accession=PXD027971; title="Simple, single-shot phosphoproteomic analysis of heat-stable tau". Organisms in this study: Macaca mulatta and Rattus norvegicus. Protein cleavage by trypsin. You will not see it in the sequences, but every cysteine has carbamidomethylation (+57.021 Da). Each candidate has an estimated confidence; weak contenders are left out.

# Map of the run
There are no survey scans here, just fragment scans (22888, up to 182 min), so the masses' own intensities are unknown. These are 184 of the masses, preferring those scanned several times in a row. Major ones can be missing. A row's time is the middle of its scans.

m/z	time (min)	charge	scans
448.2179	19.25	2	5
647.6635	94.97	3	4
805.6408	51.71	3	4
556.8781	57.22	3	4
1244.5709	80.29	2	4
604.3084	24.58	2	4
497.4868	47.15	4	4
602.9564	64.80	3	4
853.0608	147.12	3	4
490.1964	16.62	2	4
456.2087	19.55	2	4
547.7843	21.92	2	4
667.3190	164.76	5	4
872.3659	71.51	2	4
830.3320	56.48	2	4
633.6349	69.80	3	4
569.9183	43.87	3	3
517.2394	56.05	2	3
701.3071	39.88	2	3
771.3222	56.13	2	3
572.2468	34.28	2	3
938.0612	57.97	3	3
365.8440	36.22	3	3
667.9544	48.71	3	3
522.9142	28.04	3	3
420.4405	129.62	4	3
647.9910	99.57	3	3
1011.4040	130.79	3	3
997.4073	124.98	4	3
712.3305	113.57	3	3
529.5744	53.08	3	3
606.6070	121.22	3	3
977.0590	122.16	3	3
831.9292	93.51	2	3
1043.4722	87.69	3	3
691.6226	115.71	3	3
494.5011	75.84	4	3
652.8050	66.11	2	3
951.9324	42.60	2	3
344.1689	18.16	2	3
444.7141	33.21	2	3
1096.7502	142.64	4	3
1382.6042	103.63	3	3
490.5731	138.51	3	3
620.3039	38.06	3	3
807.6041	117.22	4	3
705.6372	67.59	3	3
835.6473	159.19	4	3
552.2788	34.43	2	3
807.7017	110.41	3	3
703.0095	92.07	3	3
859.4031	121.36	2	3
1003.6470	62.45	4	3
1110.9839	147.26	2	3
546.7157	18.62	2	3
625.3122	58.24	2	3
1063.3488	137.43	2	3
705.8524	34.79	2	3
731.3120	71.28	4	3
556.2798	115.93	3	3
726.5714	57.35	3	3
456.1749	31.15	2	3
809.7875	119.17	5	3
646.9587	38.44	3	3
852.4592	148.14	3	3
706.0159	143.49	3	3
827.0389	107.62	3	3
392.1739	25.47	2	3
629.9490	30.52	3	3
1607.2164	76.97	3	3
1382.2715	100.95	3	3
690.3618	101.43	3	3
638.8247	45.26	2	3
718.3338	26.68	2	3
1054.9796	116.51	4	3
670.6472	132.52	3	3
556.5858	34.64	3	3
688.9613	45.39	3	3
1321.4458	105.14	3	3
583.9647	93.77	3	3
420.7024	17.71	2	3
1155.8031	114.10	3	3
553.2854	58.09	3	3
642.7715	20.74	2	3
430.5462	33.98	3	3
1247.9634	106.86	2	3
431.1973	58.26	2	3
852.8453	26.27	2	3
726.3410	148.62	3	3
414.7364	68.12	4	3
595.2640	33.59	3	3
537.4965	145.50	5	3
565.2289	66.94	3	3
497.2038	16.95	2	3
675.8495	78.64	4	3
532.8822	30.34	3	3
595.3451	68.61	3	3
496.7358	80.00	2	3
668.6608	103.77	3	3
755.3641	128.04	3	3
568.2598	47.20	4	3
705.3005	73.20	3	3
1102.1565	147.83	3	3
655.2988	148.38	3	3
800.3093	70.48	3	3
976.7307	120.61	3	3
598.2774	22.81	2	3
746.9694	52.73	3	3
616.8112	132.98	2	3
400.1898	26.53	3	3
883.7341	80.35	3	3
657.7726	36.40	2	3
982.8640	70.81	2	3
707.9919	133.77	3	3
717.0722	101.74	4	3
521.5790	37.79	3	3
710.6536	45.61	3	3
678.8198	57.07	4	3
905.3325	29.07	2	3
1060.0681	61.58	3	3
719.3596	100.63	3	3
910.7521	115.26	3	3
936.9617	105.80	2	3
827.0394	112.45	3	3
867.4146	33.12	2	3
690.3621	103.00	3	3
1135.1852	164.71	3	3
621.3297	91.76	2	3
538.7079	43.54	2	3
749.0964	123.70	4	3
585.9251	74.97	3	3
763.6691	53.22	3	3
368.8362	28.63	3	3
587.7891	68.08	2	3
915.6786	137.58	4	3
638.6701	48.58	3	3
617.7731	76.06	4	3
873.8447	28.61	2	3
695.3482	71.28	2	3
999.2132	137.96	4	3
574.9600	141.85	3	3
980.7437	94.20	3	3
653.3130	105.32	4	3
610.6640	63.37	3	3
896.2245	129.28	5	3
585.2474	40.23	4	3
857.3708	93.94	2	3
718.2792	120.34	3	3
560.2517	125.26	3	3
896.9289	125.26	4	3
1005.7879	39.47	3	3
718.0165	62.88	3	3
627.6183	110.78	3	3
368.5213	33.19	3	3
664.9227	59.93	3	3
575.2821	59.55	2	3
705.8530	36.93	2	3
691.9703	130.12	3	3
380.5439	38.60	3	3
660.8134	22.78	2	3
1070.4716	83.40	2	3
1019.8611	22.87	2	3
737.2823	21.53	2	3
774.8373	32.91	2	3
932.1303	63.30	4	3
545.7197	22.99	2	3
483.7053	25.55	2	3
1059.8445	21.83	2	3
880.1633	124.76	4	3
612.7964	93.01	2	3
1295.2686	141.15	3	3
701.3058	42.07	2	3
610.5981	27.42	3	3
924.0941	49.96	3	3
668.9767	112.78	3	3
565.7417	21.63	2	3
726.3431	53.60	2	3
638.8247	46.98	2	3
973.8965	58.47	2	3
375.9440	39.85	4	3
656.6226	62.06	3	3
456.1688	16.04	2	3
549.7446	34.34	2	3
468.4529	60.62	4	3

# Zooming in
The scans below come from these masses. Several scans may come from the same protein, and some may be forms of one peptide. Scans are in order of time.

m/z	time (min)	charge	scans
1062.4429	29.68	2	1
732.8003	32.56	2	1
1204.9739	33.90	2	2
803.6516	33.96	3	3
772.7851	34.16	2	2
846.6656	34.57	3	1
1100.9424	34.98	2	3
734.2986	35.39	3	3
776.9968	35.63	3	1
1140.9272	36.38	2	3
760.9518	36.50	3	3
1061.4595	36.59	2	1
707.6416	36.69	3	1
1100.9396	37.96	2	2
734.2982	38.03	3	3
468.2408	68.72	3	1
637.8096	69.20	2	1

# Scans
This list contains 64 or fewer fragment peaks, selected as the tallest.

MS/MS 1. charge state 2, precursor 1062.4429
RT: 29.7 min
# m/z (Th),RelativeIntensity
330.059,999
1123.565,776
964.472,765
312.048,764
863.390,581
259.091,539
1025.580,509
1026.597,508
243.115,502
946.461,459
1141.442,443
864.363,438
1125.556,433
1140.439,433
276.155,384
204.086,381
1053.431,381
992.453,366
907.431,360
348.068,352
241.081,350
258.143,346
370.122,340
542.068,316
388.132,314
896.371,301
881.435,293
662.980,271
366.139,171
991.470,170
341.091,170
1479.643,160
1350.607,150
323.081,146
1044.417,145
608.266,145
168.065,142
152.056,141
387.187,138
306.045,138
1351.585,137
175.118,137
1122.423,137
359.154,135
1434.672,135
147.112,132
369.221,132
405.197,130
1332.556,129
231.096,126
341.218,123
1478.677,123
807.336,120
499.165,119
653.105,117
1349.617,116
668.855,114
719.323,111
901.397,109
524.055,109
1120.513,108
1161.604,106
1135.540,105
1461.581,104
Top hit: EEEEQETQEKGSGQ(+0.98)EEEK
Chance of being right: 0.65
Alternative assignments: EEEEQETQ(+0.98)EKGSGQEEEK (0.15); EEEEQETQEKGSGQEEEK via the M+1 peak (0.10)
From: Neurofilament medium polypeptide (Nefm, P12839, Rattus norvegicus)
Fragment matches, taking the likeliest candidate: y1 at 147.11 | a2 at 231.10 | b2-H2O at 241.08 | y2-H2O at 258.14 | b2 at 259.09 | y2 at 276.16 | QET internal at 359.15 | b3-H2O at 370.12 | y3-H2O at 387.19 | b3 at 388.13 | y3 at 405.20 | b4-H2O at 499.17 | y7 at 807.34 | y8 at 864.36 | y9 at 992.45 | precursor-H2O^2 at 1053.43 | y12 at 1350.61 | b13 at 1461.58 | y13 at 1479.64

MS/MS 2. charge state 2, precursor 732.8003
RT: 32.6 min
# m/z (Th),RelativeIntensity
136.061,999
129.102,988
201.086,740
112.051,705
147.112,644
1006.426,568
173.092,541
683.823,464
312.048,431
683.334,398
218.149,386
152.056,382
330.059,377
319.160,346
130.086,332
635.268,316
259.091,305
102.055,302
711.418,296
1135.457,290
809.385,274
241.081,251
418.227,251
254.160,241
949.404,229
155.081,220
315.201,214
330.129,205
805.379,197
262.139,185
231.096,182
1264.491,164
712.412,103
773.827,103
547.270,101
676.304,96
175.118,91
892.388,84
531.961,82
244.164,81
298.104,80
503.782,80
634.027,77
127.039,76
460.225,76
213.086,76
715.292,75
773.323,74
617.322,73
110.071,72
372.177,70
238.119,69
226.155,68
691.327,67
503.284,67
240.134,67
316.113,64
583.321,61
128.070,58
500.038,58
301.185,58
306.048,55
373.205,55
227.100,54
Top hit: AEEEGGSEEEVGDK
Chance of being right: 0.99
From: Neurofilament medium polypeptide (Nefm, P12839, Rattus norvegicus)
Fragment matches: Imm-E at 102.06 | y1-H2O at 129.10 | y1-NH3 at 130.09 | y1 at 147.11 | a2 at 173.09 | b2 at 201.09 | y2 at 262.14 | EEG-H2O internal at 298.10 | EEG internal at 316.11 | y3 at 319.16 | b3 at 330.13 | y4 at 418.23 | y5 at 547.27 | y6 at 676.30 | y8 at 892.39 | y9 at 949.40 | y10 at 1006.43 | y11 at 1135.46

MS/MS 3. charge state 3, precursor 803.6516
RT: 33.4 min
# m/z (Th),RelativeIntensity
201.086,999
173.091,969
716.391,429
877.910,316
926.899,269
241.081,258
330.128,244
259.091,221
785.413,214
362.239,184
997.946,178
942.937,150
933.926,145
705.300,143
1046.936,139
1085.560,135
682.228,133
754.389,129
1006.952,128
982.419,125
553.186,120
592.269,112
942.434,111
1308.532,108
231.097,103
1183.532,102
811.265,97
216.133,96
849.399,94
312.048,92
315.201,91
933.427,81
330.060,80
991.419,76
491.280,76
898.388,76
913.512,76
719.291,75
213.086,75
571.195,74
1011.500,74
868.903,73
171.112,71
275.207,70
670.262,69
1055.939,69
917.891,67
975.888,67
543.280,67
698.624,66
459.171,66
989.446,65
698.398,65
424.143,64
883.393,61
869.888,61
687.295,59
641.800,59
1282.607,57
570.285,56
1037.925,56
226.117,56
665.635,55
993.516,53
Top hit: AEEEGGS(+79.97)EEEVGDKS(+79.97)PQESKK
Chance of being right: 0.99
From: Neurofilament medium polypeptide (Nefm, P12839, Rattus norvegicus)
Fragment matches: a2 at 173.09 | b2 at 201.09 | SK internal at 216.13 | PQ internal at 226.12 | EE-CO internal at 231.10 | EE-H2O internal at 241.08 | EE internal at 259.09 | y2 at 275.21 | b3 at 330.13 | y3 at 362.24 | b4 at 459.17 | y4 at 491.28 | y10-H3PO4^2 at 543.28 | PQESK internal at 570.29 | y10^2 at 592.27 | y11^2 at 641.80 | y6 at 716.39 | y7-H3PO4 at 785.41 | y7 at 883.39 | y16-H3PO4^2 at 898.39 | y8-H3PO4 at 913.51 | y17-H3PO4^2 at 926.90 | y17^2 at 975.89 | y18-H3PO4^2 at 991.42 | y19-H3PO4^2 at 1055.94 | y10-H3PO4 at 1085.56 | y10 at 1183.53 | y11 at 1282.61

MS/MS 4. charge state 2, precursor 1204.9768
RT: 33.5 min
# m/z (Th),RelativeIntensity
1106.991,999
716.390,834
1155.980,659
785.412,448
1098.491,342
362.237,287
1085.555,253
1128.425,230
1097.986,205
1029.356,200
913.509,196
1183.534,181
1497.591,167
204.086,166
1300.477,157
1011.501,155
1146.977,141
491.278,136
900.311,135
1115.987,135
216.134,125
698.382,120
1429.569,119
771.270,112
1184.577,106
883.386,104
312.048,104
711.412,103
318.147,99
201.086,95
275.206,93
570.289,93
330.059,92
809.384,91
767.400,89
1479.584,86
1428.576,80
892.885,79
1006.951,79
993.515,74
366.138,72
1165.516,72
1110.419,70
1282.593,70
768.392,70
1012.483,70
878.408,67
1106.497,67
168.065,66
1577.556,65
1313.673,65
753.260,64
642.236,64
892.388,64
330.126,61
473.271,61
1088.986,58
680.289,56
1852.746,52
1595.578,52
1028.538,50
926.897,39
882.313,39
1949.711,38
The same neutral mass as scan 3, at another charge and at about the same time. The peaks in common include that scan's b3, y2, y3, y4, y6, y7, y10 and y11.
Top hit: AEEEGGS(+79.97)EEEVGDKS(+79.97)PQESKK
Chance of being right: 0.99
From: Neurofilament medium polypeptide (Nefm, P12839, Rattus norvegicus)
Fragment matches: b2 at 201.09 | SK internal at 216.13 | y2 at 275.21 | b3 at 330.13 | y3 at 362.24 | y4-H2O at 473.27 | y4 at 491.28 | PQESK internal at 570.29 | b7-H3PO4 at 642.24 | y6-H2O at 698.38 | y6 at 716.39 | b8-H3PO4 at 771.27 | y7-H3PO4 at 785.41 | y7 at 883.39 | b9-H3PO4 at 900.31 | y8-H3PO4 at 913.51 | y17-H3PO4^2 at 926.90 | y9-H3PO4 at 1028.54 | b10-H3PO4 at 1029.36 | y10-H3PO4 at 1085.56 | b11-H3PO4 at 1128.43 | precursor-H3PO4^2 at 1155.98 | y10-H2O at 1165.52 | y10 at 1183.53 | y11 at 1282.59 | b13-H3PO4 at 1300.48 | y12-H3PO4 at 1313.67 | b14-H3PO4 at 1428.58 | b14-H3PO4+i at 1429.57 | b15-H3PO4 at 1595.58 | b18-H3PO4 at 1949.71

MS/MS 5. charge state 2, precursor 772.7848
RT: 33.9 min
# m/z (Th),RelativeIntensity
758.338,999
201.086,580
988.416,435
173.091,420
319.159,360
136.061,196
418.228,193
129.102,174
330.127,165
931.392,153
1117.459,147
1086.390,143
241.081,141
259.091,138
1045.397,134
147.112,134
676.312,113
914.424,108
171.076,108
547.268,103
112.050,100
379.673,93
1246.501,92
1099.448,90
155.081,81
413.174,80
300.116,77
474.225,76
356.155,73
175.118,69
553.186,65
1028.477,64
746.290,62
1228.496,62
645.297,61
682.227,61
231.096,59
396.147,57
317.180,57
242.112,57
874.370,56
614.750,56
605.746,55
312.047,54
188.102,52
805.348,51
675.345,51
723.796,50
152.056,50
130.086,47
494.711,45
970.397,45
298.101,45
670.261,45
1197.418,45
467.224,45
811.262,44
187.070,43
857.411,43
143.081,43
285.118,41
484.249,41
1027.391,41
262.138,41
Relative to scan 2, the neutral mass is about 79.97 Da heavier. Shared peaks include scan 2's b2, b3, y1, y2, y3, y4, y5 and y6. Moved by the same mass: scan 2's y10 to 1086.39.
Top hit: AEEEGGS(+79.97)EEEVGDK
Chance of being right: 0.99
From: Neurofilament medium polypeptide (Nefm, P12839, Rattus norvegicus)
Fragment matches: y1-H2O at 129.10 | y1-NH3 at 130.09 | y1 at 147.11 | a2 at 173.09 | EG internal at 187.07 | b2 at 201.09 | EE-CO internal at 231.10 | EE-H2O internal at 241.08 | EE internal at 259.09 | y2 at 262.14 | y3 at 319.16 | b3 at 330.13 | y4 at 418.23 | y10-H3PO4^2 at 494.71 | y5 at 547.27 | y6 at 676.31 | precursor-H3PO4^2 at 723.80 | y7 at 805.35 | y8-H3PO4 at 874.37 | y9-H3PO4 at 931.39 | y10-H3PO4 at 988.42 | y10 at 1086.39 | y11-H3PO4 at 1117.46 | y11-H2O at 1197.42 | y12-H3PO4 at 1246.50

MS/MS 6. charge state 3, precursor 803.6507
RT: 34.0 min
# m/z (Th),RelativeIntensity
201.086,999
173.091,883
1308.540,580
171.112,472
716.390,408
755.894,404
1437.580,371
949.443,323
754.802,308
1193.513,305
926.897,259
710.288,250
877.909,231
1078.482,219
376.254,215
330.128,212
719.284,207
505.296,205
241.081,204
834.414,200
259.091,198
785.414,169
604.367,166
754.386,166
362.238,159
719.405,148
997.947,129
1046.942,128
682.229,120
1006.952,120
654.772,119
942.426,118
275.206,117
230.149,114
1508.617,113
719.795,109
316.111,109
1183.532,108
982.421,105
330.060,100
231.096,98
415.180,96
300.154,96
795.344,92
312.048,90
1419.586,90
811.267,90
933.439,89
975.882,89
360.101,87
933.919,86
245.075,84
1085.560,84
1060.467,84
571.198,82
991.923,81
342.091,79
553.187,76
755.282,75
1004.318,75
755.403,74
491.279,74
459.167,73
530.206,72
The same precursor as scan 3. Shared peaks include scan 3's b3, b4, y2, y3, y4, y6, y10 and y17^2.
Top hit: AEEEGGS(+79.97)EEEVGDKS(+79.97)PQESKK
Chance of being right: 0.90
From: Neurofilament medium polypeptide (Nefm, P12839, Rattus norvegicus)
Fragment matches: a2 at 173.09 | b2 at 201.09 | y2 at 275.21 | EEG internal at 316.11 | b3 at 330.13 | y3 at 362.24 | b4 at 459.17 | y4 at 491.28 | y6 at 716.39 | y7-H3PO4 at 785.41 | y17-H3PO4^2 at 926.90 | y17^2 at 975.88 | y10-H3PO4 at 1085.56 | y10 at 1183.53
Probably co-isolated: VAEDDEDDDVETKK, charge 2, m/z 804.35; its peaks: b2 at 171.11 | b3 at 300.15 | y3 at 376.25 | b4 at 415.18 | y4 at 505.30 | b5 at 530.21 | y5 at 604.37 | y7 at 834.41 | y8 at 949.44 | y9 at 1078.48 | y10 at 1193.51 | y11 at 1308.54 | y12 at 1437.58 | y13 at 1508.62

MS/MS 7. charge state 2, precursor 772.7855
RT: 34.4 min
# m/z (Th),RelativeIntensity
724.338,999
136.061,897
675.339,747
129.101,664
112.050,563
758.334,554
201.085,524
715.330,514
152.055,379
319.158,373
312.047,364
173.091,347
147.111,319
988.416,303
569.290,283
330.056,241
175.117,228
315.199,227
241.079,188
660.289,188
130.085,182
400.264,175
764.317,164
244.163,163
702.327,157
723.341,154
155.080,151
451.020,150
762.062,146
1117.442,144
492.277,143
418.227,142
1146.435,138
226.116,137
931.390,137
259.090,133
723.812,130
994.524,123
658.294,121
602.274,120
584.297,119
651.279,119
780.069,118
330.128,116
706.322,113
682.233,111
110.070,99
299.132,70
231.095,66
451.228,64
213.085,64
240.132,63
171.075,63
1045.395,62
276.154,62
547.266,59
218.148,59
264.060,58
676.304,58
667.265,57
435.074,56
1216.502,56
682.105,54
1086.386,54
The same precursor as scan 5. Recurring here: that scan's b2, b3, y1, y3, y4, y5, y6 and y10.
Top hit: AEEEGGS(+79.97)EEEVGDK
Chance of being right: 0.99
From: Neurofilament medium polypeptide (Nefm, P12839, Rattus norvegicus)
Fragment matches: y1-H2O at 129.10 | y1-NH3 at 130.09 | y1 at 147.11 | a2 at 173.09 | b2 at 201.09 | y3 at 319.16 | b3 at 330.13 | y4 at 418.23 | y5 at 547.27 | y6-H2O at 658.29 | y6 at 676.30 | y9-H3PO4 at 931.39 | y10-H3PO4 at 988.42 | y10 at 1086.39 | y11-H3PO4 at 1117.44

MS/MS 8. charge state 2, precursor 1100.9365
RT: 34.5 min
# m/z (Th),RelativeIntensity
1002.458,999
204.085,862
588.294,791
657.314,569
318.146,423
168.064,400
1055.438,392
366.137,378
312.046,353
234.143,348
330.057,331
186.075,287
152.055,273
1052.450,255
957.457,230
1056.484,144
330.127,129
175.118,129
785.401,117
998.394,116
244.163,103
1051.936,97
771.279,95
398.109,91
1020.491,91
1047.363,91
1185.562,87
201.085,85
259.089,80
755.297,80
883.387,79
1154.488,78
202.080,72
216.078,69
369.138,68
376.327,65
Relative to scan 2, this peptide measures about 736.27 Da heavier. Recurring here: that scan's b2 and b3. Shifted by that mass: scan 2's y1 to 883.39 (y7 here), y2 to 998.39 (y8 here), y3 to 1055.44 (y9 here), y4 to 1154.49 (y10 here).
Top hit: AEEEGGSEEEVGDKS(+79.97)PQESK
Chance of being right: 0.90
From: Neurofilament medium polypeptide (Nefm, P12839, Rattus norvegicus)
Fragment matches: b2 at 201.09 | GGS internal at 202.08 | y2 at 234.14 | b3 at 330.13 | y5 at 588.29 | y6-H3PO4 at 657.31 | y6 at 755.30 | b8-H2O at 771.28 | y7-H3PO4 at 785.40 | y7 at 883.39 | y9-H3PO4 at 957.46 | y8 at 998.39 | b10 at 1047.36 | precursor-H3PO4^2 at 1051.94 | y9 at 1055.44 | y10 at 1154.49 | y11-H3PO4 at 1185.56

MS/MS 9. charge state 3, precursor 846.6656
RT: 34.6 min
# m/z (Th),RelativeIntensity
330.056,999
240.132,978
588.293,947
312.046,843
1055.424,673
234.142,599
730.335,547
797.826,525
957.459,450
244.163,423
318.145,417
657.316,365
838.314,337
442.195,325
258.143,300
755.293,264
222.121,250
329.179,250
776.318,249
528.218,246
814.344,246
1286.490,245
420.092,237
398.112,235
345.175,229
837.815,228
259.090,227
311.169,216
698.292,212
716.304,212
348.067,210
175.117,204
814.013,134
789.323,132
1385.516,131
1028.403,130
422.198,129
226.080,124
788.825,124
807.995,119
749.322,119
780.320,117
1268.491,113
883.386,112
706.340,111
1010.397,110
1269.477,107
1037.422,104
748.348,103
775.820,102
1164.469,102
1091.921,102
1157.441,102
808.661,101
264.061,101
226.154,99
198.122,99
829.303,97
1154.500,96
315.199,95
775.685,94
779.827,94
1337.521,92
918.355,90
Compared with scan 8, the neutral mass is about 337.12 Da heavier. Recurring here: scan 8's y2, y5, y6, y7, y9 and y10.
Top hit: EKAEEEGGS(+79.97)EEEVGDKS(+79.97)PQESK
Chance of being right: 0.99
From: Neurofilament medium polypeptide (Nefm, P12839, Rattus norvegicus)
Fragment matches: y2 at 234.14 | b2-H2O at 240.13 | b2 at 258.14 | EE internal at 259.09 | b3-H2O at 311.17 | b3 at 329.18 | y3-H2O at 345.18 | y7^2 at 442.20 | y9^2 at 528.22 | y5 at 588.29 | y6-H3PO4 at 657.32 | b6-H2O at 698.29 | b6 at 716.30 | y6 at 755.29 | y7 at 883.39 | y9-H3PO4 at 957.46 | b10-H3PO4 at 1028.40 | y9-H2O at 1037.42 | y9 at 1055.42 | y20-H3PO4^2 at 1091.92 | y10 at 1154.50 | b11-H3PO4 at 1157.44 | precursor^2 at 1269.48 | b12-H3PO4 at 1286.49

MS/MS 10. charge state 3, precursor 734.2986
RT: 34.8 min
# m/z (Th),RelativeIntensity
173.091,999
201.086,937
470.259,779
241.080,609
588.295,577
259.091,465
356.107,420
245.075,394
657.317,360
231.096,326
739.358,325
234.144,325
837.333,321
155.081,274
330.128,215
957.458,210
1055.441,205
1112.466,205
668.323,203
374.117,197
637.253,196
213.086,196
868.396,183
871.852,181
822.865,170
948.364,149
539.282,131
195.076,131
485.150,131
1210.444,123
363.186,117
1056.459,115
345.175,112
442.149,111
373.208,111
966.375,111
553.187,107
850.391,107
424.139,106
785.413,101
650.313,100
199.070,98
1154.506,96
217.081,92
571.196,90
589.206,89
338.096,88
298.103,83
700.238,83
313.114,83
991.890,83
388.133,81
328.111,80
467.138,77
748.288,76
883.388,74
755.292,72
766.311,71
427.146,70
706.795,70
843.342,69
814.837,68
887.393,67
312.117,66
Same neutral mass as scan 8, at another charge and at about the same time. Shared peaks include that scan's b2, b3, y2, y5, y6, y7, y9 and y10.
Top hit: AEEEGGSEEEVGDKS(+79.97)PQESK
Chance of being right: 0.99
From: Neurofilament medium polypeptide (Nefm, P12839, Rattus norvegicus)
Fragment matches: a2 at 173.09 | b2 at 201.09 | y2 at 234.14 | b3-H2O at 312.12 | b3 at 330.13 | y3-H2O at 345.18 | y3 at 363.19 | EEE internal at 388.13 | y5 at 588.30 | y6-H3PO4 at 657.32 | y12^2 at 706.80 | y6 at 755.29 | y7-H3PO4 at 785.41 | y14^2 at 814.84 | y16-H3PO4^2 at 822.87 | y15^2 at 843.34 | y16^2 at 871.85 | y7 at 883.39 | y17-H3PO4^2 at 887.39 | y9-H3PO4 at 957.46 | y18-H2O^2 at 991.89 | y9 at 1055.44 | y10 at 1154.51

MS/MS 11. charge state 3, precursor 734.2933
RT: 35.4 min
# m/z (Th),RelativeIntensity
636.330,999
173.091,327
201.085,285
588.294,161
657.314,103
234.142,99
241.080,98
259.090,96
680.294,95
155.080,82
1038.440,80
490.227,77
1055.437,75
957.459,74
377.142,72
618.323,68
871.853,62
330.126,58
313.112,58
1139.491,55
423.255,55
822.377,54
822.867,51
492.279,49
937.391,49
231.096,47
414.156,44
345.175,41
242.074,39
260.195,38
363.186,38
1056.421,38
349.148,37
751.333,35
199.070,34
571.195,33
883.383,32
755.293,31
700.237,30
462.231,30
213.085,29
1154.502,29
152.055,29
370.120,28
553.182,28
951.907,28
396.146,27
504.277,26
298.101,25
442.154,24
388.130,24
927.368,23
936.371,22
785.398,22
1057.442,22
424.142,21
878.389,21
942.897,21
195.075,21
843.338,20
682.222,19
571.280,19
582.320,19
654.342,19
The same neutral mass as scan 8, in a different charge state. Recurring here: scan 8's b2, b3, y2, y5, y6, y7, y9 and y10.
Top hit: AEEEGGSEEEVGDKS(+79.97)PQESK
Chance of being right: 0.90
From: Neurofilament medium polypeptide (Nefm, P12839, Rattus norvegicus)
Fragment matches: a2 at 173.09 | b2 at 201.09 | y2 at 234.14 | b3 at 330.13 | y3-H2O at 345.18 | y3 at 363.19 | EEE-H2O internal at 370.12 | EEE internal at 388.13 | y5 at 588.29 | y6-H3PO4 at 657.31 | y6 at 755.29 | y7-H3PO4 at 785.40 | y16-H3PO4^2 at 822.87 | y15^2 at 843.34 | y16^2 at 871.85 | y7 at 883.38 | y17-H2O^2 at 927.37 | y17^2 at 936.37 | y18-H3PO4^2 at 951.91 | y9-H3PO4 at 957.46 | y9 at 1055.44 | y19-H2O^2 at 1056.42 | y10 at 1154.50

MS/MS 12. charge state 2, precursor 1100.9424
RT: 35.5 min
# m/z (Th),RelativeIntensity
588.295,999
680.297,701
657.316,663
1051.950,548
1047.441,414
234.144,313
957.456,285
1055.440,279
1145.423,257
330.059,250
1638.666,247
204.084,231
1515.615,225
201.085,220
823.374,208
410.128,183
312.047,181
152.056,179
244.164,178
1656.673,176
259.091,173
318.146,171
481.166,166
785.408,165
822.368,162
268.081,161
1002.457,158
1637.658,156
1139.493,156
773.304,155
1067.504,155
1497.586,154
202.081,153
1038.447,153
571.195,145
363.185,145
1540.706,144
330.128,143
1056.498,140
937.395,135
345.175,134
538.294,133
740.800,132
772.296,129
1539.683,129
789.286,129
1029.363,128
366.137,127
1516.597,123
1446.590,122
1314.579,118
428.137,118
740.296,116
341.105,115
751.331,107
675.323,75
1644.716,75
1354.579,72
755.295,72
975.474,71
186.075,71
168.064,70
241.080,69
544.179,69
Same neutral mass as scan 10, at another charge. The peaks in common include scan 10's b2, b3, y2, y3, y5, y6 and y9.
Top hit: AEEEGGSEEEVGDKS(+79.97)PQESK
Chance of being right: 0.99
From: Neurofilament medium polypeptide (Nefm, P12839, Rattus norvegicus)
Fragment matches: b2 at 201.09 | GGS internal at 202.08 | y2 at 234.14 | b3 at 330.13 | y3-H2O at 345.18 | y3 at 363.19 | y5 at 588.30 | y6-H3PO4 at 657.32 | y6 at 755.30 | y7-H3PO4 at 785.41 | b8 at 789.29 | y9-H3PO4 at 957.46 | b10-H2O at 1029.36 | precursor-H3PO4^2 at 1051.95 | y9 at 1055.44 | b14 at 1446.59 | y16-H3PO4 at 1644.72

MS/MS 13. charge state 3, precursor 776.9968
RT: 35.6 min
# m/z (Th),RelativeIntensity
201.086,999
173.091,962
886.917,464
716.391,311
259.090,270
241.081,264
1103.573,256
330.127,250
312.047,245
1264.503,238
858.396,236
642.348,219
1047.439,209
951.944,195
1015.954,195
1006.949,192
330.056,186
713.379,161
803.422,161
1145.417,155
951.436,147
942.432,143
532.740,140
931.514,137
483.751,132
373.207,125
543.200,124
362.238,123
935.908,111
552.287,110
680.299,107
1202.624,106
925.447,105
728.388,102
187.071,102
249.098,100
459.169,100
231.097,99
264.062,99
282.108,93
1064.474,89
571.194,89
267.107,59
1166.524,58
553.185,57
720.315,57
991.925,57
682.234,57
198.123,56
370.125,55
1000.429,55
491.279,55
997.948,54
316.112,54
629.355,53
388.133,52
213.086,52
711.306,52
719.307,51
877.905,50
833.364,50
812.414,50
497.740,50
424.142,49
Against scan 6, the neutral mass is about 79.96 Da lighter. Recurring here: that scan's b2, b3, b4, y3, y4 and y6. Moved by the same mass, divided by the ion's charge: scan 6's y10 to 1103.57, y17^2 to 935.91.
Top hit: AEEEGGS(+79.97)EEEVGDKSPQESKK
Chance of being right: 0.99
From: Neurofilament medium polypeptide (Nefm, P12839, Rattus norvegicus)
Fragment matches: a2 at 173.09 | EG internal at 187.07 | b2 at 201.09 | EE-CO internal at 231.10 | EE-H2O internal at 241.08 | EE internal at 259.09 | EEG internal at 316.11 | b3 at 330.13 | y3 at 362.24 | EEE-H2O internal at 370.13 | EEE internal at 388.13 | b4 at 459.17 | y4 at 491.28 | y10^2 at 552.29 | y6 at 716.39 | y7 at 803.42 | y16-H3PO4^2 at 858.40 | y17-H3PO4^2 at 886.92 | y8 at 931.51 | y17^2 at 935.91 | y18-H3PO4^2 at 951.44 | y18-H3PO4^2+i at 951.94 | y18-NH3^2 at 991.93 | y18^2 at 1000.43 | y19-H3PO4^2 at 1015.95 | y10 at 1103.57 | y11 at 1202.62

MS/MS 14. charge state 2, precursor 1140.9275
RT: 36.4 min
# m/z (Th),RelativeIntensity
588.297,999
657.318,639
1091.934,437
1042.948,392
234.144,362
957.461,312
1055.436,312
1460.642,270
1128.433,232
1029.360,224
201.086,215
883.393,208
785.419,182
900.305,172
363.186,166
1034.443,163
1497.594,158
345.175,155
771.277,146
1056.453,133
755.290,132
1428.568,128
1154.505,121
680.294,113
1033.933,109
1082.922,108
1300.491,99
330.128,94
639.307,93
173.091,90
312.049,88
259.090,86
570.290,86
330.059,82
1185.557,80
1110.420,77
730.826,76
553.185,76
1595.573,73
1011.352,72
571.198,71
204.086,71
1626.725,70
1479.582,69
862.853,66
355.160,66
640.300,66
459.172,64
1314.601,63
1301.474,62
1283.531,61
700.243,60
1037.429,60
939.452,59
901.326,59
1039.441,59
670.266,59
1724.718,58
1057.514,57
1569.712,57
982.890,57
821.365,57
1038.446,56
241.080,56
Relative to scan 10, this peptide measures about 79.97 Da heavier. Recurring here: scan 10's b3, y2, y3, y5, y6, y7, y9 and y10.
Top hit: AEEEGGS(+79.97)EEEVGDKS(+79.97)PQESK
Chance of being right: 0.99
From: Neurofilament medium polypeptide (Nefm, P12839, Rattus norvegicus)
Fragment matches: a2 at 173.09 | b2 at 201.09 | y2 at 234.14 | EE-H2O internal at 241.08 | EE internal at 259.09 | b3 at 330.13 | y3-H2O at 345.18 | PQE internal at 355.16 | y3 at 363.19 | b4 at 459.17 | y5-H2O at 570.29 | y5 at 588.30 | y6-H3PO4 at 657.32 | y6 at 755.29 | b8-H3PO4 at 771.28 | y7-H3PO4 at 785.42 | y16-H3PO4^2 at 862.85 | y7 at 883.39 | y9-H3PO4 at 957.46 | b10-H3PO4 at 1029.36 | y9-H2O at 1037.43 | y9 at 1055.44 | precursor-H3PO4^2 at 1091.93 | b11-H3PO4 at 1128.43 | y10 at 1154.51 | y12-H3PO4 at 1314.60 | b14-H3PO4 at 1428.57 | b15-H3PO4 at 1595.57

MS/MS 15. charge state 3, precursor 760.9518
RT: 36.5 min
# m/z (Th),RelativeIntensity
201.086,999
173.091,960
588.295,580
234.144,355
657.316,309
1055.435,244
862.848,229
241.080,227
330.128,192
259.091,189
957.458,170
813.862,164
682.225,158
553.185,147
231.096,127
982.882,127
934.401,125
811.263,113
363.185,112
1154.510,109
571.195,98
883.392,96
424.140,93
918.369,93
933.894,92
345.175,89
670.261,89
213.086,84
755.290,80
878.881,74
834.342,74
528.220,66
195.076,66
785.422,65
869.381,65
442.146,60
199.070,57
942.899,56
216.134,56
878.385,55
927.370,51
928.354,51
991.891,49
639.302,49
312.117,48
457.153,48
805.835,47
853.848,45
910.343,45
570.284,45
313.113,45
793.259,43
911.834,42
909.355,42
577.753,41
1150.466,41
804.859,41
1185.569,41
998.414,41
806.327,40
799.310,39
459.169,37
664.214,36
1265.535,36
Same neutral mass as scan 14, at another charge and at about the same time. Shared peaks include scan 14's b4, y2, y3, y5, y6, y7, y9 and y10.
Top hit: AEEEGGS(+79.97)EEEVGDKS(+79.97)PQESK
Chance of being right: 0.99
From: Neurofilament medium polypeptide (Nefm, P12839, Rattus norvegicus)
Fragment matches: a2 at 173.09 | b2 at 201.09 | y2-H2O at 216.13 | EE-CO internal at 231.10 | y2 at 234.14 | EE-H2O internal at 241.08 | EE internal at 259.09 | b3-H2O at 312.12 | b3 at 330.13 | y3-H2O at 345.18 | y3 at 363.19 | b4 at 459.17 | y9^2 at 528.22 | y5-H2O at 570.28 | y10^2 at 577.75 | y5 at 588.30 | y6-H3PO4 at 657.32 | y6 at 755.29 | y14-H3PO4^2 at 805.84 | y15-H3PO4^2 at 834.34 | y16-H3PO4^2 at 862.85 | y7 at 883.39 | y16^2 at 911.83 | y17-H3PO4^2 at 927.37 | y9-H3PO4 at 957.46 | y18-H3PO4^2 at 991.89 | y8 at 998.41 | y9 at 1055.44 | y10 at 1154.51 | y11-H3PO4 at 1185.57 | y11-H2O at 1265.54

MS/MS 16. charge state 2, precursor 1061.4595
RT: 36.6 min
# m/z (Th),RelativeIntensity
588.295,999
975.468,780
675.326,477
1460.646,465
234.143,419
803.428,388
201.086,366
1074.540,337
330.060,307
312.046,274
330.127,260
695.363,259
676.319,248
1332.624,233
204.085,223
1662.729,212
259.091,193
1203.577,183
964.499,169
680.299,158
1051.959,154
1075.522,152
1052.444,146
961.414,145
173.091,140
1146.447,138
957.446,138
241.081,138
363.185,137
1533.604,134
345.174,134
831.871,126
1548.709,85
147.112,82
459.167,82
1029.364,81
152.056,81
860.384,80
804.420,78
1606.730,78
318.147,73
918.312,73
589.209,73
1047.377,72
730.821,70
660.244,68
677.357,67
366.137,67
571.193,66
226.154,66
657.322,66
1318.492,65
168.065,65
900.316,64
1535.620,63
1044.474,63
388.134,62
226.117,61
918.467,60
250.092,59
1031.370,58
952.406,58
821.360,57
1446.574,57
Top hit: AEEEGGSEEEVGDKSPQESK via the M+1 peak
Chance of being right: 0.99
From: Neurofilament medium polypeptide (Nefm, P12839, Rattus norvegicus)
Fragment matches: y1 at 147.11 | a2 at 173.09 | b2 at 201.09 | PQ internal at 226.12 | y2 at 234.14 | EE-H2O internal at 241.08 | EE internal at 259.09 | b3 at 330.13 | y3-H2O at 345.17 | y3 at 363.19 | EEE internal at 388.13 | b4 at 459.17 | y5 at 588.30 | y6-H2O at 657.32 | b7 at 660.24 | y6 at 675.33 | y7 at 803.43 | y16^2 at 831.87 | b9-H2O at 900.32 | b9 at 918.31 | y18-NH3^2 at 952.41 | y9-H2O at 957.45 | y9 at 975.47 | b10-H2O at 1029.36 | b10 at 1047.38 | precursor-H2O^2 at 1051.96 | precursor-NH3^2 at 1052.44 | y10 at 1074.54 | b11 at 1146.45 | y11 at 1203.58 | b13 at 1318.49 | y12 at 1332.62 | b14 at 1446.57 | b15 at 1533.60 | y14 at 1548.71 | y16 at 1662.73

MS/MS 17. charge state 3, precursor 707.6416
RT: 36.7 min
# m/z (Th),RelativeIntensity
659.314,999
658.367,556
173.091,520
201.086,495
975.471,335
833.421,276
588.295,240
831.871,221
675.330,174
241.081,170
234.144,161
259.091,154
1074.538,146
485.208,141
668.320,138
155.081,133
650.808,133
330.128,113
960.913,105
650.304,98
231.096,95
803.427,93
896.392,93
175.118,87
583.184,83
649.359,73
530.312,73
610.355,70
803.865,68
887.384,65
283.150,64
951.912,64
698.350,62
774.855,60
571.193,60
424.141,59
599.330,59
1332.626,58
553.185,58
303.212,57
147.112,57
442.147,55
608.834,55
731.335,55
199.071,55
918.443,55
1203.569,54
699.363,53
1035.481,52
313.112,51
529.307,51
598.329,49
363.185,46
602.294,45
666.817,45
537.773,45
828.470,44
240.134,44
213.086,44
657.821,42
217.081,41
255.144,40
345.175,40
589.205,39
Against scan 11, the neutral mass is about 79.96 Da lighter. Recurring here: scan 11's b2, b3, y2, y3 and y5. Moved by the same mass, divided by the ion's charge: scan 11's y6 to 675.33, y7 to 803.43, y9 to 975.47, y10 to 1074.54, y16^2 to 831.87.
Top hit: AEEEGGSEEEVGDKSPQESK
Chance of being right: 0.99
From: Neurofilament medium polypeptide (Nefm, P12839, Rattus norvegicus)
Fragment matches: y1 at 147.11 | a2 at 173.09 | SE-H2O internal at 199.07 | b2 at 201.09 | SE internal at 217.08 | EE-CO internal at 231.10 | y2 at 234.14 | EE-H2O internal at 241.08 | EE internal at 259.09 | b3 at 330.13 | y3-H2O at 345.18 | y3 at 363.19 | y10^2 at 537.77 | y5 at 588.30 | y11^2 at 602.29 | y12^2 at 666.82 | y6 at 675.33 | y13^2 at 731.34 | y14^2 at 774.86 | y7 at 803.43 | y16^2 at 831.87 | y17-H2O^2 at 887.38 | y17^2 at 896.39 | y8 at 918.44 | y18-H2O^2 at 951.91 | y18^2 at 960.91 | y9 at 975.47 | y10 at 1074.54 | y11 at 1203.57 | y12 at 1332.63

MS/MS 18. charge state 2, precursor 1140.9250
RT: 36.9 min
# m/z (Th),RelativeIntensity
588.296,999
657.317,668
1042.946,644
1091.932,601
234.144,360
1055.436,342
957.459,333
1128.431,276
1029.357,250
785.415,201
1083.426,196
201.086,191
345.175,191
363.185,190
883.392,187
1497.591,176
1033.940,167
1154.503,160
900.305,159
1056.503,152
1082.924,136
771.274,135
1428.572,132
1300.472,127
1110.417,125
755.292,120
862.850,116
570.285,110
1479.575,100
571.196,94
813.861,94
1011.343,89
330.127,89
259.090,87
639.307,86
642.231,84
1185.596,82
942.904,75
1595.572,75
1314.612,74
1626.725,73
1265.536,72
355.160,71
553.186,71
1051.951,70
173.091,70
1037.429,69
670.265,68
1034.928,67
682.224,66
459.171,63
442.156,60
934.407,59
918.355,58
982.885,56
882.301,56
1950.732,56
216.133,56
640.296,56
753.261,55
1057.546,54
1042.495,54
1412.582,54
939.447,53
The same neutral mass as scan 15, at another charge and at about the same time. The peaks in common include that scan's b4, y2, y3, y5, y6, y7, y9 and y10.
Top hit: AEEEGGS(+79.97)EEEVGDKS(+79.97)PQESK
Chance of being right: 0.99
From: Neurofilament medium polypeptide (Nefm, P12839, Rattus norvegicus)
Fragment matches: a2 at 173.09 | b2 at 201.09 | y2-H2O at 216.13 | y2 at 234.14 | EE internal at 259.09 | b3 at 330.13 | y3-H2O at 345.18 | PQE internal at 355.16 | y3 at 363.19 | b4 at 459.17 | y5-H2O at 570.29 | y5 at 588.30 | b7-H3PO4 at 642.23 | y6-H3PO4 at 657.32 | y6 at 755.29 | b8-H3PO4 at 771.27 | y7-H3PO4 at 785.42 | y16-H3PO4^2 at 862.85 | y7 at 883.39 | y9-H3PO4 at 957.46 | b10-H3PO4 at 1029.36 | y9-H2O at 1037.43 | y9 at 1055.44 | precursor-H3PO4^2 at 1091.93 | b11-H3PO4 at 1128.43 | y10 at 1154.50 | y11-H2O at 1265.54 | b13-H3PO4 at 1300.47 | y12-H3PO4 at 1314.61 | y12 at 1412.58 | b14-H3PO4 at 1428.57 | b15-H3PO4 at 1595.57

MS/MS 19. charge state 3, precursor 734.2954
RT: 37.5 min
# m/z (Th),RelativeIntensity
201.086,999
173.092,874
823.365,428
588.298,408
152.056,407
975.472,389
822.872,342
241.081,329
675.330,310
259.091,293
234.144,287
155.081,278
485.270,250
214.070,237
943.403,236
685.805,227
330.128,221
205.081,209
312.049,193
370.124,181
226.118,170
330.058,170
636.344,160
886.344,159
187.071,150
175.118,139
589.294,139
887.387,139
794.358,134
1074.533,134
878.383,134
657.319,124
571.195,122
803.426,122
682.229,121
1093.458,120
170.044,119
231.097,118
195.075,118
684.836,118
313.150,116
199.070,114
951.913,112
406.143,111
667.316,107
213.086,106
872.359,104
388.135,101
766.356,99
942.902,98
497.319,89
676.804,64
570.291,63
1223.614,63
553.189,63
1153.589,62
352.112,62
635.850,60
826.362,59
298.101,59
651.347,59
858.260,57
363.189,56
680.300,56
The same neutral mass as scan 12, in a different charge state, but 2 min later. A modification may sit on another residue here, which would move the fragments between the two sites. Recurring here: scan 12's b2, b3, y2, y3 and y5.
Top hit: AEEEGGS(+79.97)EEEVGDKSPQESK
Chance of being right: 0.99
From: Neurofilament medium polypeptide (Nefm, P12839, Rattus norvegicus)
Fragment matches: a2 at 173.09 | EG internal at 187.07 | b2 at 201.09 | PQ internal at 226.12 | EE-CO internal at 231.10 | y2 at 234.14 | EE-H2O internal at 241.08 | EE internal at 259.09 | SPQ internal at 313.15 | b3 at 330.13 | y3 at 363.19 | EEE-H2O internal at 370.12 | EEE internal at 388.14 | y5-H2O at 570.29 | y5 at 588.30 | y6-H2O at 657.32 | y6 at 675.33 | y15-H3PO4^2 at 794.36 | y7 at 803.43 | y16-H3PO4^2 at 822.87 | y17-H3PO4^2 at 887.39 | y18-H3PO4^2 at 951.91 | y9 at 975.47 | y10 at 1074.53

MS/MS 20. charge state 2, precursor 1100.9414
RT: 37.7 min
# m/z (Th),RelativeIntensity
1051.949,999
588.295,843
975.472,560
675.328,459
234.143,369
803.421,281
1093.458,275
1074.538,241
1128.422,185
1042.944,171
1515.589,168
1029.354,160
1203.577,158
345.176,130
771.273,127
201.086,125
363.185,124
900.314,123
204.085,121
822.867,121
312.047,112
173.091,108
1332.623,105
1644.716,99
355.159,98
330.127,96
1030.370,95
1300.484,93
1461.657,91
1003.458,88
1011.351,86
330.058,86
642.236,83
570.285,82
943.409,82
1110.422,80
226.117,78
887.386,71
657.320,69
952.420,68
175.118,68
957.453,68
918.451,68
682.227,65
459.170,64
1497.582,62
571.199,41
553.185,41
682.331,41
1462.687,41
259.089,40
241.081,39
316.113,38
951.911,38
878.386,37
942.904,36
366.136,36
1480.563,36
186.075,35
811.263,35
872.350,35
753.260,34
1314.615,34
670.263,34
Same precursor as scan 12, but 2 min later. A modification may sit on another residue here, which would move the fragments between the two sites. Shared peaks include scan 12's b2, b3, y2, y3 and y5.
Top hit: AEEEGGS(+79.97)EEEVGDKSPQESK
Chance of being right: 0.99
From: Neurofilament medium polypeptide (Nefm, P12839, Rattus norvegicus)
Fragment matches: a2 at 173.09 | b2 at 201.09 | PQ internal at 226.12 | y2 at 234.14 | EE-H2O internal at 241.08 | EE internal at 259.09 | EEG internal at 316.11 | b3 at 330.13 | y3-H2O at 345.18 | PQE internal at 355.16 | y3 at 363.19 | b4 at 459.17 | y5-H2O at 570.29 | y5 at 588.30 | b7-H3PO4 at 642.24 | y6-H2O at 657.32 | y6 at 675.33 | b8-H3PO4 at 771.27 | y7 at 803.42 | y16-H3PO4^2 at 822.87 | y17-H3PO4^2 at 887.39 | b9-H3PO4 at 900.31 | y8 at 918.45 | y18-H3PO4^2 at 951.91 | y18-H3PO4^2+i at 952.42 | y9-H2O at 957.45 | y9 at 975.47 | b10-H3PO4 at 1029.35 | precursor-H3PO4^2 at 1051.95 | y10 at 1074.54 | b11-H3PO4 at 1128.42 | y11 at 1203.58 | b13-H3PO4 at 1300.48 | y12-H2O at 1314.62 | y12 at 1332.62 | y13 at 1461.66 | b15-H3PO4 at 1515.59 | y16-H3PO4 at 1644.72

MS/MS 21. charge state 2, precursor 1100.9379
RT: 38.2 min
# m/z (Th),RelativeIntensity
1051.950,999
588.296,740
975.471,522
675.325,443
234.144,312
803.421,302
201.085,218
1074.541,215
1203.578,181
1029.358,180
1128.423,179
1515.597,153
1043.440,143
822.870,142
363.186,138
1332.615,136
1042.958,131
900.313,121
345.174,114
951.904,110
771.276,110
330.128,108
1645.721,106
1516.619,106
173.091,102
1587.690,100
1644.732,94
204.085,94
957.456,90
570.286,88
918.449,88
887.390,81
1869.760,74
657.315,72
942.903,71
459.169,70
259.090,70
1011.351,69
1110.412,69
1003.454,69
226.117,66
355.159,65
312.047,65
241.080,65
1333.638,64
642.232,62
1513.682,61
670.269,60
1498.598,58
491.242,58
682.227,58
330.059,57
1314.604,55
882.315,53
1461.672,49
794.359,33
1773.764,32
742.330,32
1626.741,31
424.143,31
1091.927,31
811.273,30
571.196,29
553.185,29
Same precursor as scan 8, but 4 min later. A modification may sit on another residue here, which would move the fragments between the two sites. Shared peaks include that scan's b2, b3, y2 and y5.
Top hit: AEEEGGS(+79.97)EEEVGDKSPQESK
Chance of being right: 0.99
From: Neurofilament medium polypeptide (Nefm, P12839, Rattus norvegicus)
Fragment matches: a2 at 173.09 | b2 at 201.09 | PQ internal at 226.12 | y2 at 234.14 | EE-H2O internal at 241.08 | EE internal at 259.09 | b3 at 330.13 | y3-H2O at 345.17 | PQE internal at 355.16 | y3 at 363.19 | b4 at 459.17 | y4 at 491.24 | y5-H2O at 570.29 | y5 at 588.30 | b7-H3PO4 at 642.23 | y6-H2O at 657.32 | y6 at 675.33 | b8-H3PO4 at 771.28 | y15-H3PO4^2 at 794.36 | y7 at 803.42 | y16-H3PO4^2 at 822.87 | y17-H3PO4^2 at 887.39 | b9-H3PO4 at 900.31 | y8 at 918.45 | y18-H3PO4^2 at 951.90 | y9-H2O at 957.46 | y9 at 975.47 | b10-H3PO4 at 1029.36 | precursor-H3PO4^2 at 1051.95 | y10 at 1074.54 | precursor-H2O^2 at 1091.93 | b11-H3PO4 at 1128.42 | y11 at 1203.58 | y12-H2O at 1314.60 | y12 at 1332.62 | y13 at 1461.67 | b15-H3PO4 at 1515.60 | y15-H3PO4 at 1587.69 | y16-H3PO4 at 1644.73 | y16-H3PO4+i at 1645.72 | y17-H3PO4 at 1773.76 | b18-H3PO4 at 1869.76

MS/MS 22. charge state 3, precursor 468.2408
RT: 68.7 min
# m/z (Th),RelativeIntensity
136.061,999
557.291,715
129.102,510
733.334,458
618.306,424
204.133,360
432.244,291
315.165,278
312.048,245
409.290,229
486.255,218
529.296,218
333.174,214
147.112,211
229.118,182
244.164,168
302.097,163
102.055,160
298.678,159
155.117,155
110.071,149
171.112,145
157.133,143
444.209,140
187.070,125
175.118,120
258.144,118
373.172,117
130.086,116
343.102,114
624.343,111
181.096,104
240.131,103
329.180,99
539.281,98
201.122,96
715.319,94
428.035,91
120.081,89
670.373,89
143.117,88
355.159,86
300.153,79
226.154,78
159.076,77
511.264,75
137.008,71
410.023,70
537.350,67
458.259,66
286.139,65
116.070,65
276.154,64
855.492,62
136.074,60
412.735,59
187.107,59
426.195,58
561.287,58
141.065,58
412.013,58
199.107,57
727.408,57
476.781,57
Top hit: KEDIAIN(+0.98)GEVEGK
Chance of being right: 0.99
From: Neurofilament medium polypeptide (Nefm, P12839, Rattus norvegicus)
Fragment matches: Imm-E at 102.06 | y1-H2O at 129.10 | y1-NH3 at 130.09 | y1 at 147.11 | GE-CO internal at 159.08 | GE internal at 187.07 | y2-NH3 at 187.11 | DI-CO internal at 201.12 | y2 at 204.13 | DI internal at 229.12 | b2-H2O at 240.13 | b2 at 258.14 | IN(+0.98)G internal at 286.14 | DIA internal at 300.15 | N(+0.98)GE internal at 302.10 | y3-H2O at 315.17 | y3 at 333.17 | b3-H2O at 355.16 | b3 at 373.17 | y4 at 432.24 | a4 at 458.26 | b4 at 486.26 | a5 at 529.30 | b5-H2O at 539.28 | b5 at 557.29 | y5 at 561.29 | y6 at 618.31 | b6 at 670.37 | y7-H2O at 715.32 | y7 at 733.33

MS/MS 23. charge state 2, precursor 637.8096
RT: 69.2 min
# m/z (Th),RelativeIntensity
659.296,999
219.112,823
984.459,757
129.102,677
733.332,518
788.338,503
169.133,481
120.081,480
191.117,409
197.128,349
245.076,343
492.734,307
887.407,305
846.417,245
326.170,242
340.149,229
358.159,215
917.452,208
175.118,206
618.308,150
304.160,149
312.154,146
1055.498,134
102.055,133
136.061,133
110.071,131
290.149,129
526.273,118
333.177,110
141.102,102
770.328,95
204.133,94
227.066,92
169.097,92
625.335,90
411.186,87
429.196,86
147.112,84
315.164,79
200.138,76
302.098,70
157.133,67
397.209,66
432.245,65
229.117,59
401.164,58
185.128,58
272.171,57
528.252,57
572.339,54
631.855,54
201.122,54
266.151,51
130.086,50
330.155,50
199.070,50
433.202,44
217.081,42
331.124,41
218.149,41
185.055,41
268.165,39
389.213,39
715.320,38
Compared with scan 22, this peptide measures about 128.10 Da lighter. Shared peaks include scan 22's y1, y2, y3, y4, y6 and y7. Shifted by that mass: that scan's b3 to 245.08 (b2 here), b4 to 358.16 (b3 here), b5 to 429.20 (b4 here).
Top hit: EDIAIN(+0.98)GEVEGK
Chance of being right: 0.99
From: Neurofilament medium polypeptide (Nefm, P12839, Rattus norvegicus)
Fragment matches: a1 at 102.06 | y1-H2O at 129.10 | y1-NH3 at 130.09 | y1 at 147.11 | y2 at 204.13 | a2 at 217.08 | b2-H2O at 227.07 | b2 at 245.08 | N(+0.98)GE internal at 302.10 | y3-H2O at 315.16 | y3 at 333.18 | b3-H2O at 340.15 | b3 at 358.16 | N(+0.98)GEV internal at 401.16 | b4-H2O at 411.19 | b4 at 429.20 | y4 at 432.25 | y6 at 618.31 | y7-H2O at 715.32 | y7 at 733.33 | y8 at 846.42 | y9 at 917.45

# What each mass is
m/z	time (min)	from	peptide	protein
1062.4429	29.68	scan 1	EEEEQETQEKGSGQ(+0.98)EEEK (modification uncertain)	Nefm
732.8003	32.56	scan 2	AEEEGGSEEEVGDK	Nefm
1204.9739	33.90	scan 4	AEEEGGS(+79.97)EEEVGDKS(+79.97)PQESKK	Nefm
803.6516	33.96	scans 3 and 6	AEEEGGS(+79.97)EEEVGDKS(+79.97)PQESKK	Nefm
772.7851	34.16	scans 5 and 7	AEEEGGS(+79.97)EEEVGDK	Nefm
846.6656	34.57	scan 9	EKAEEEGGS(+79.97)EEEVGDKS(+79.97)PQESK	Nefm
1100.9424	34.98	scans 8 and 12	AEEEGGSEEEVGDKS(+79.97)PQESK	Nefm
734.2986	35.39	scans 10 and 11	AEEEGGSEEEVGDKS(+79.97)PQESK	Nefm
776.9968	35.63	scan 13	AEEEGGS(+79.97)EEEVGDKSPQESKK	Nefm
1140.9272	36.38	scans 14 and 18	AEEEGGS(+79.97)EEEVGDKS(+79.97)PQESK	Nefm
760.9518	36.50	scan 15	AEEEGGS(+79.97)EEEVGDKS(+79.97)PQESK	Nefm
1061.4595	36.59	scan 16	AEEEGGSEEEVGDKSPQESK via the M+1 peak	Nefm
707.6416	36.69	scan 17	AEEEGGSEEEVGDKSPQESK	Nefm
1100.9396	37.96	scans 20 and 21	AEEEGGS(+79.97)EEEVGDKSPQESK	Nefm
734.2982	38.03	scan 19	AEEEGGS(+79.97)EEEVGDKSPQESK	Nefm
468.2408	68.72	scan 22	KEDIAIN(+0.98)GEVEGK	Nefm
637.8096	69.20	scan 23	EDIAIN(+0.98)GEVEGK	Nefm

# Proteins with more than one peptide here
- Scans 1, 2, 3, 4, 5, 6, 7, 8, 9, 10, 11, 12, 13, 14, 15, 16, 17, 18, 19, 20, 21, 22 and 23: 7 peptides of Neurofilament medium polypeptide (Nefm, P12839, Rattus norvegicus). These scans cover residues 705-757 of its 846 residues.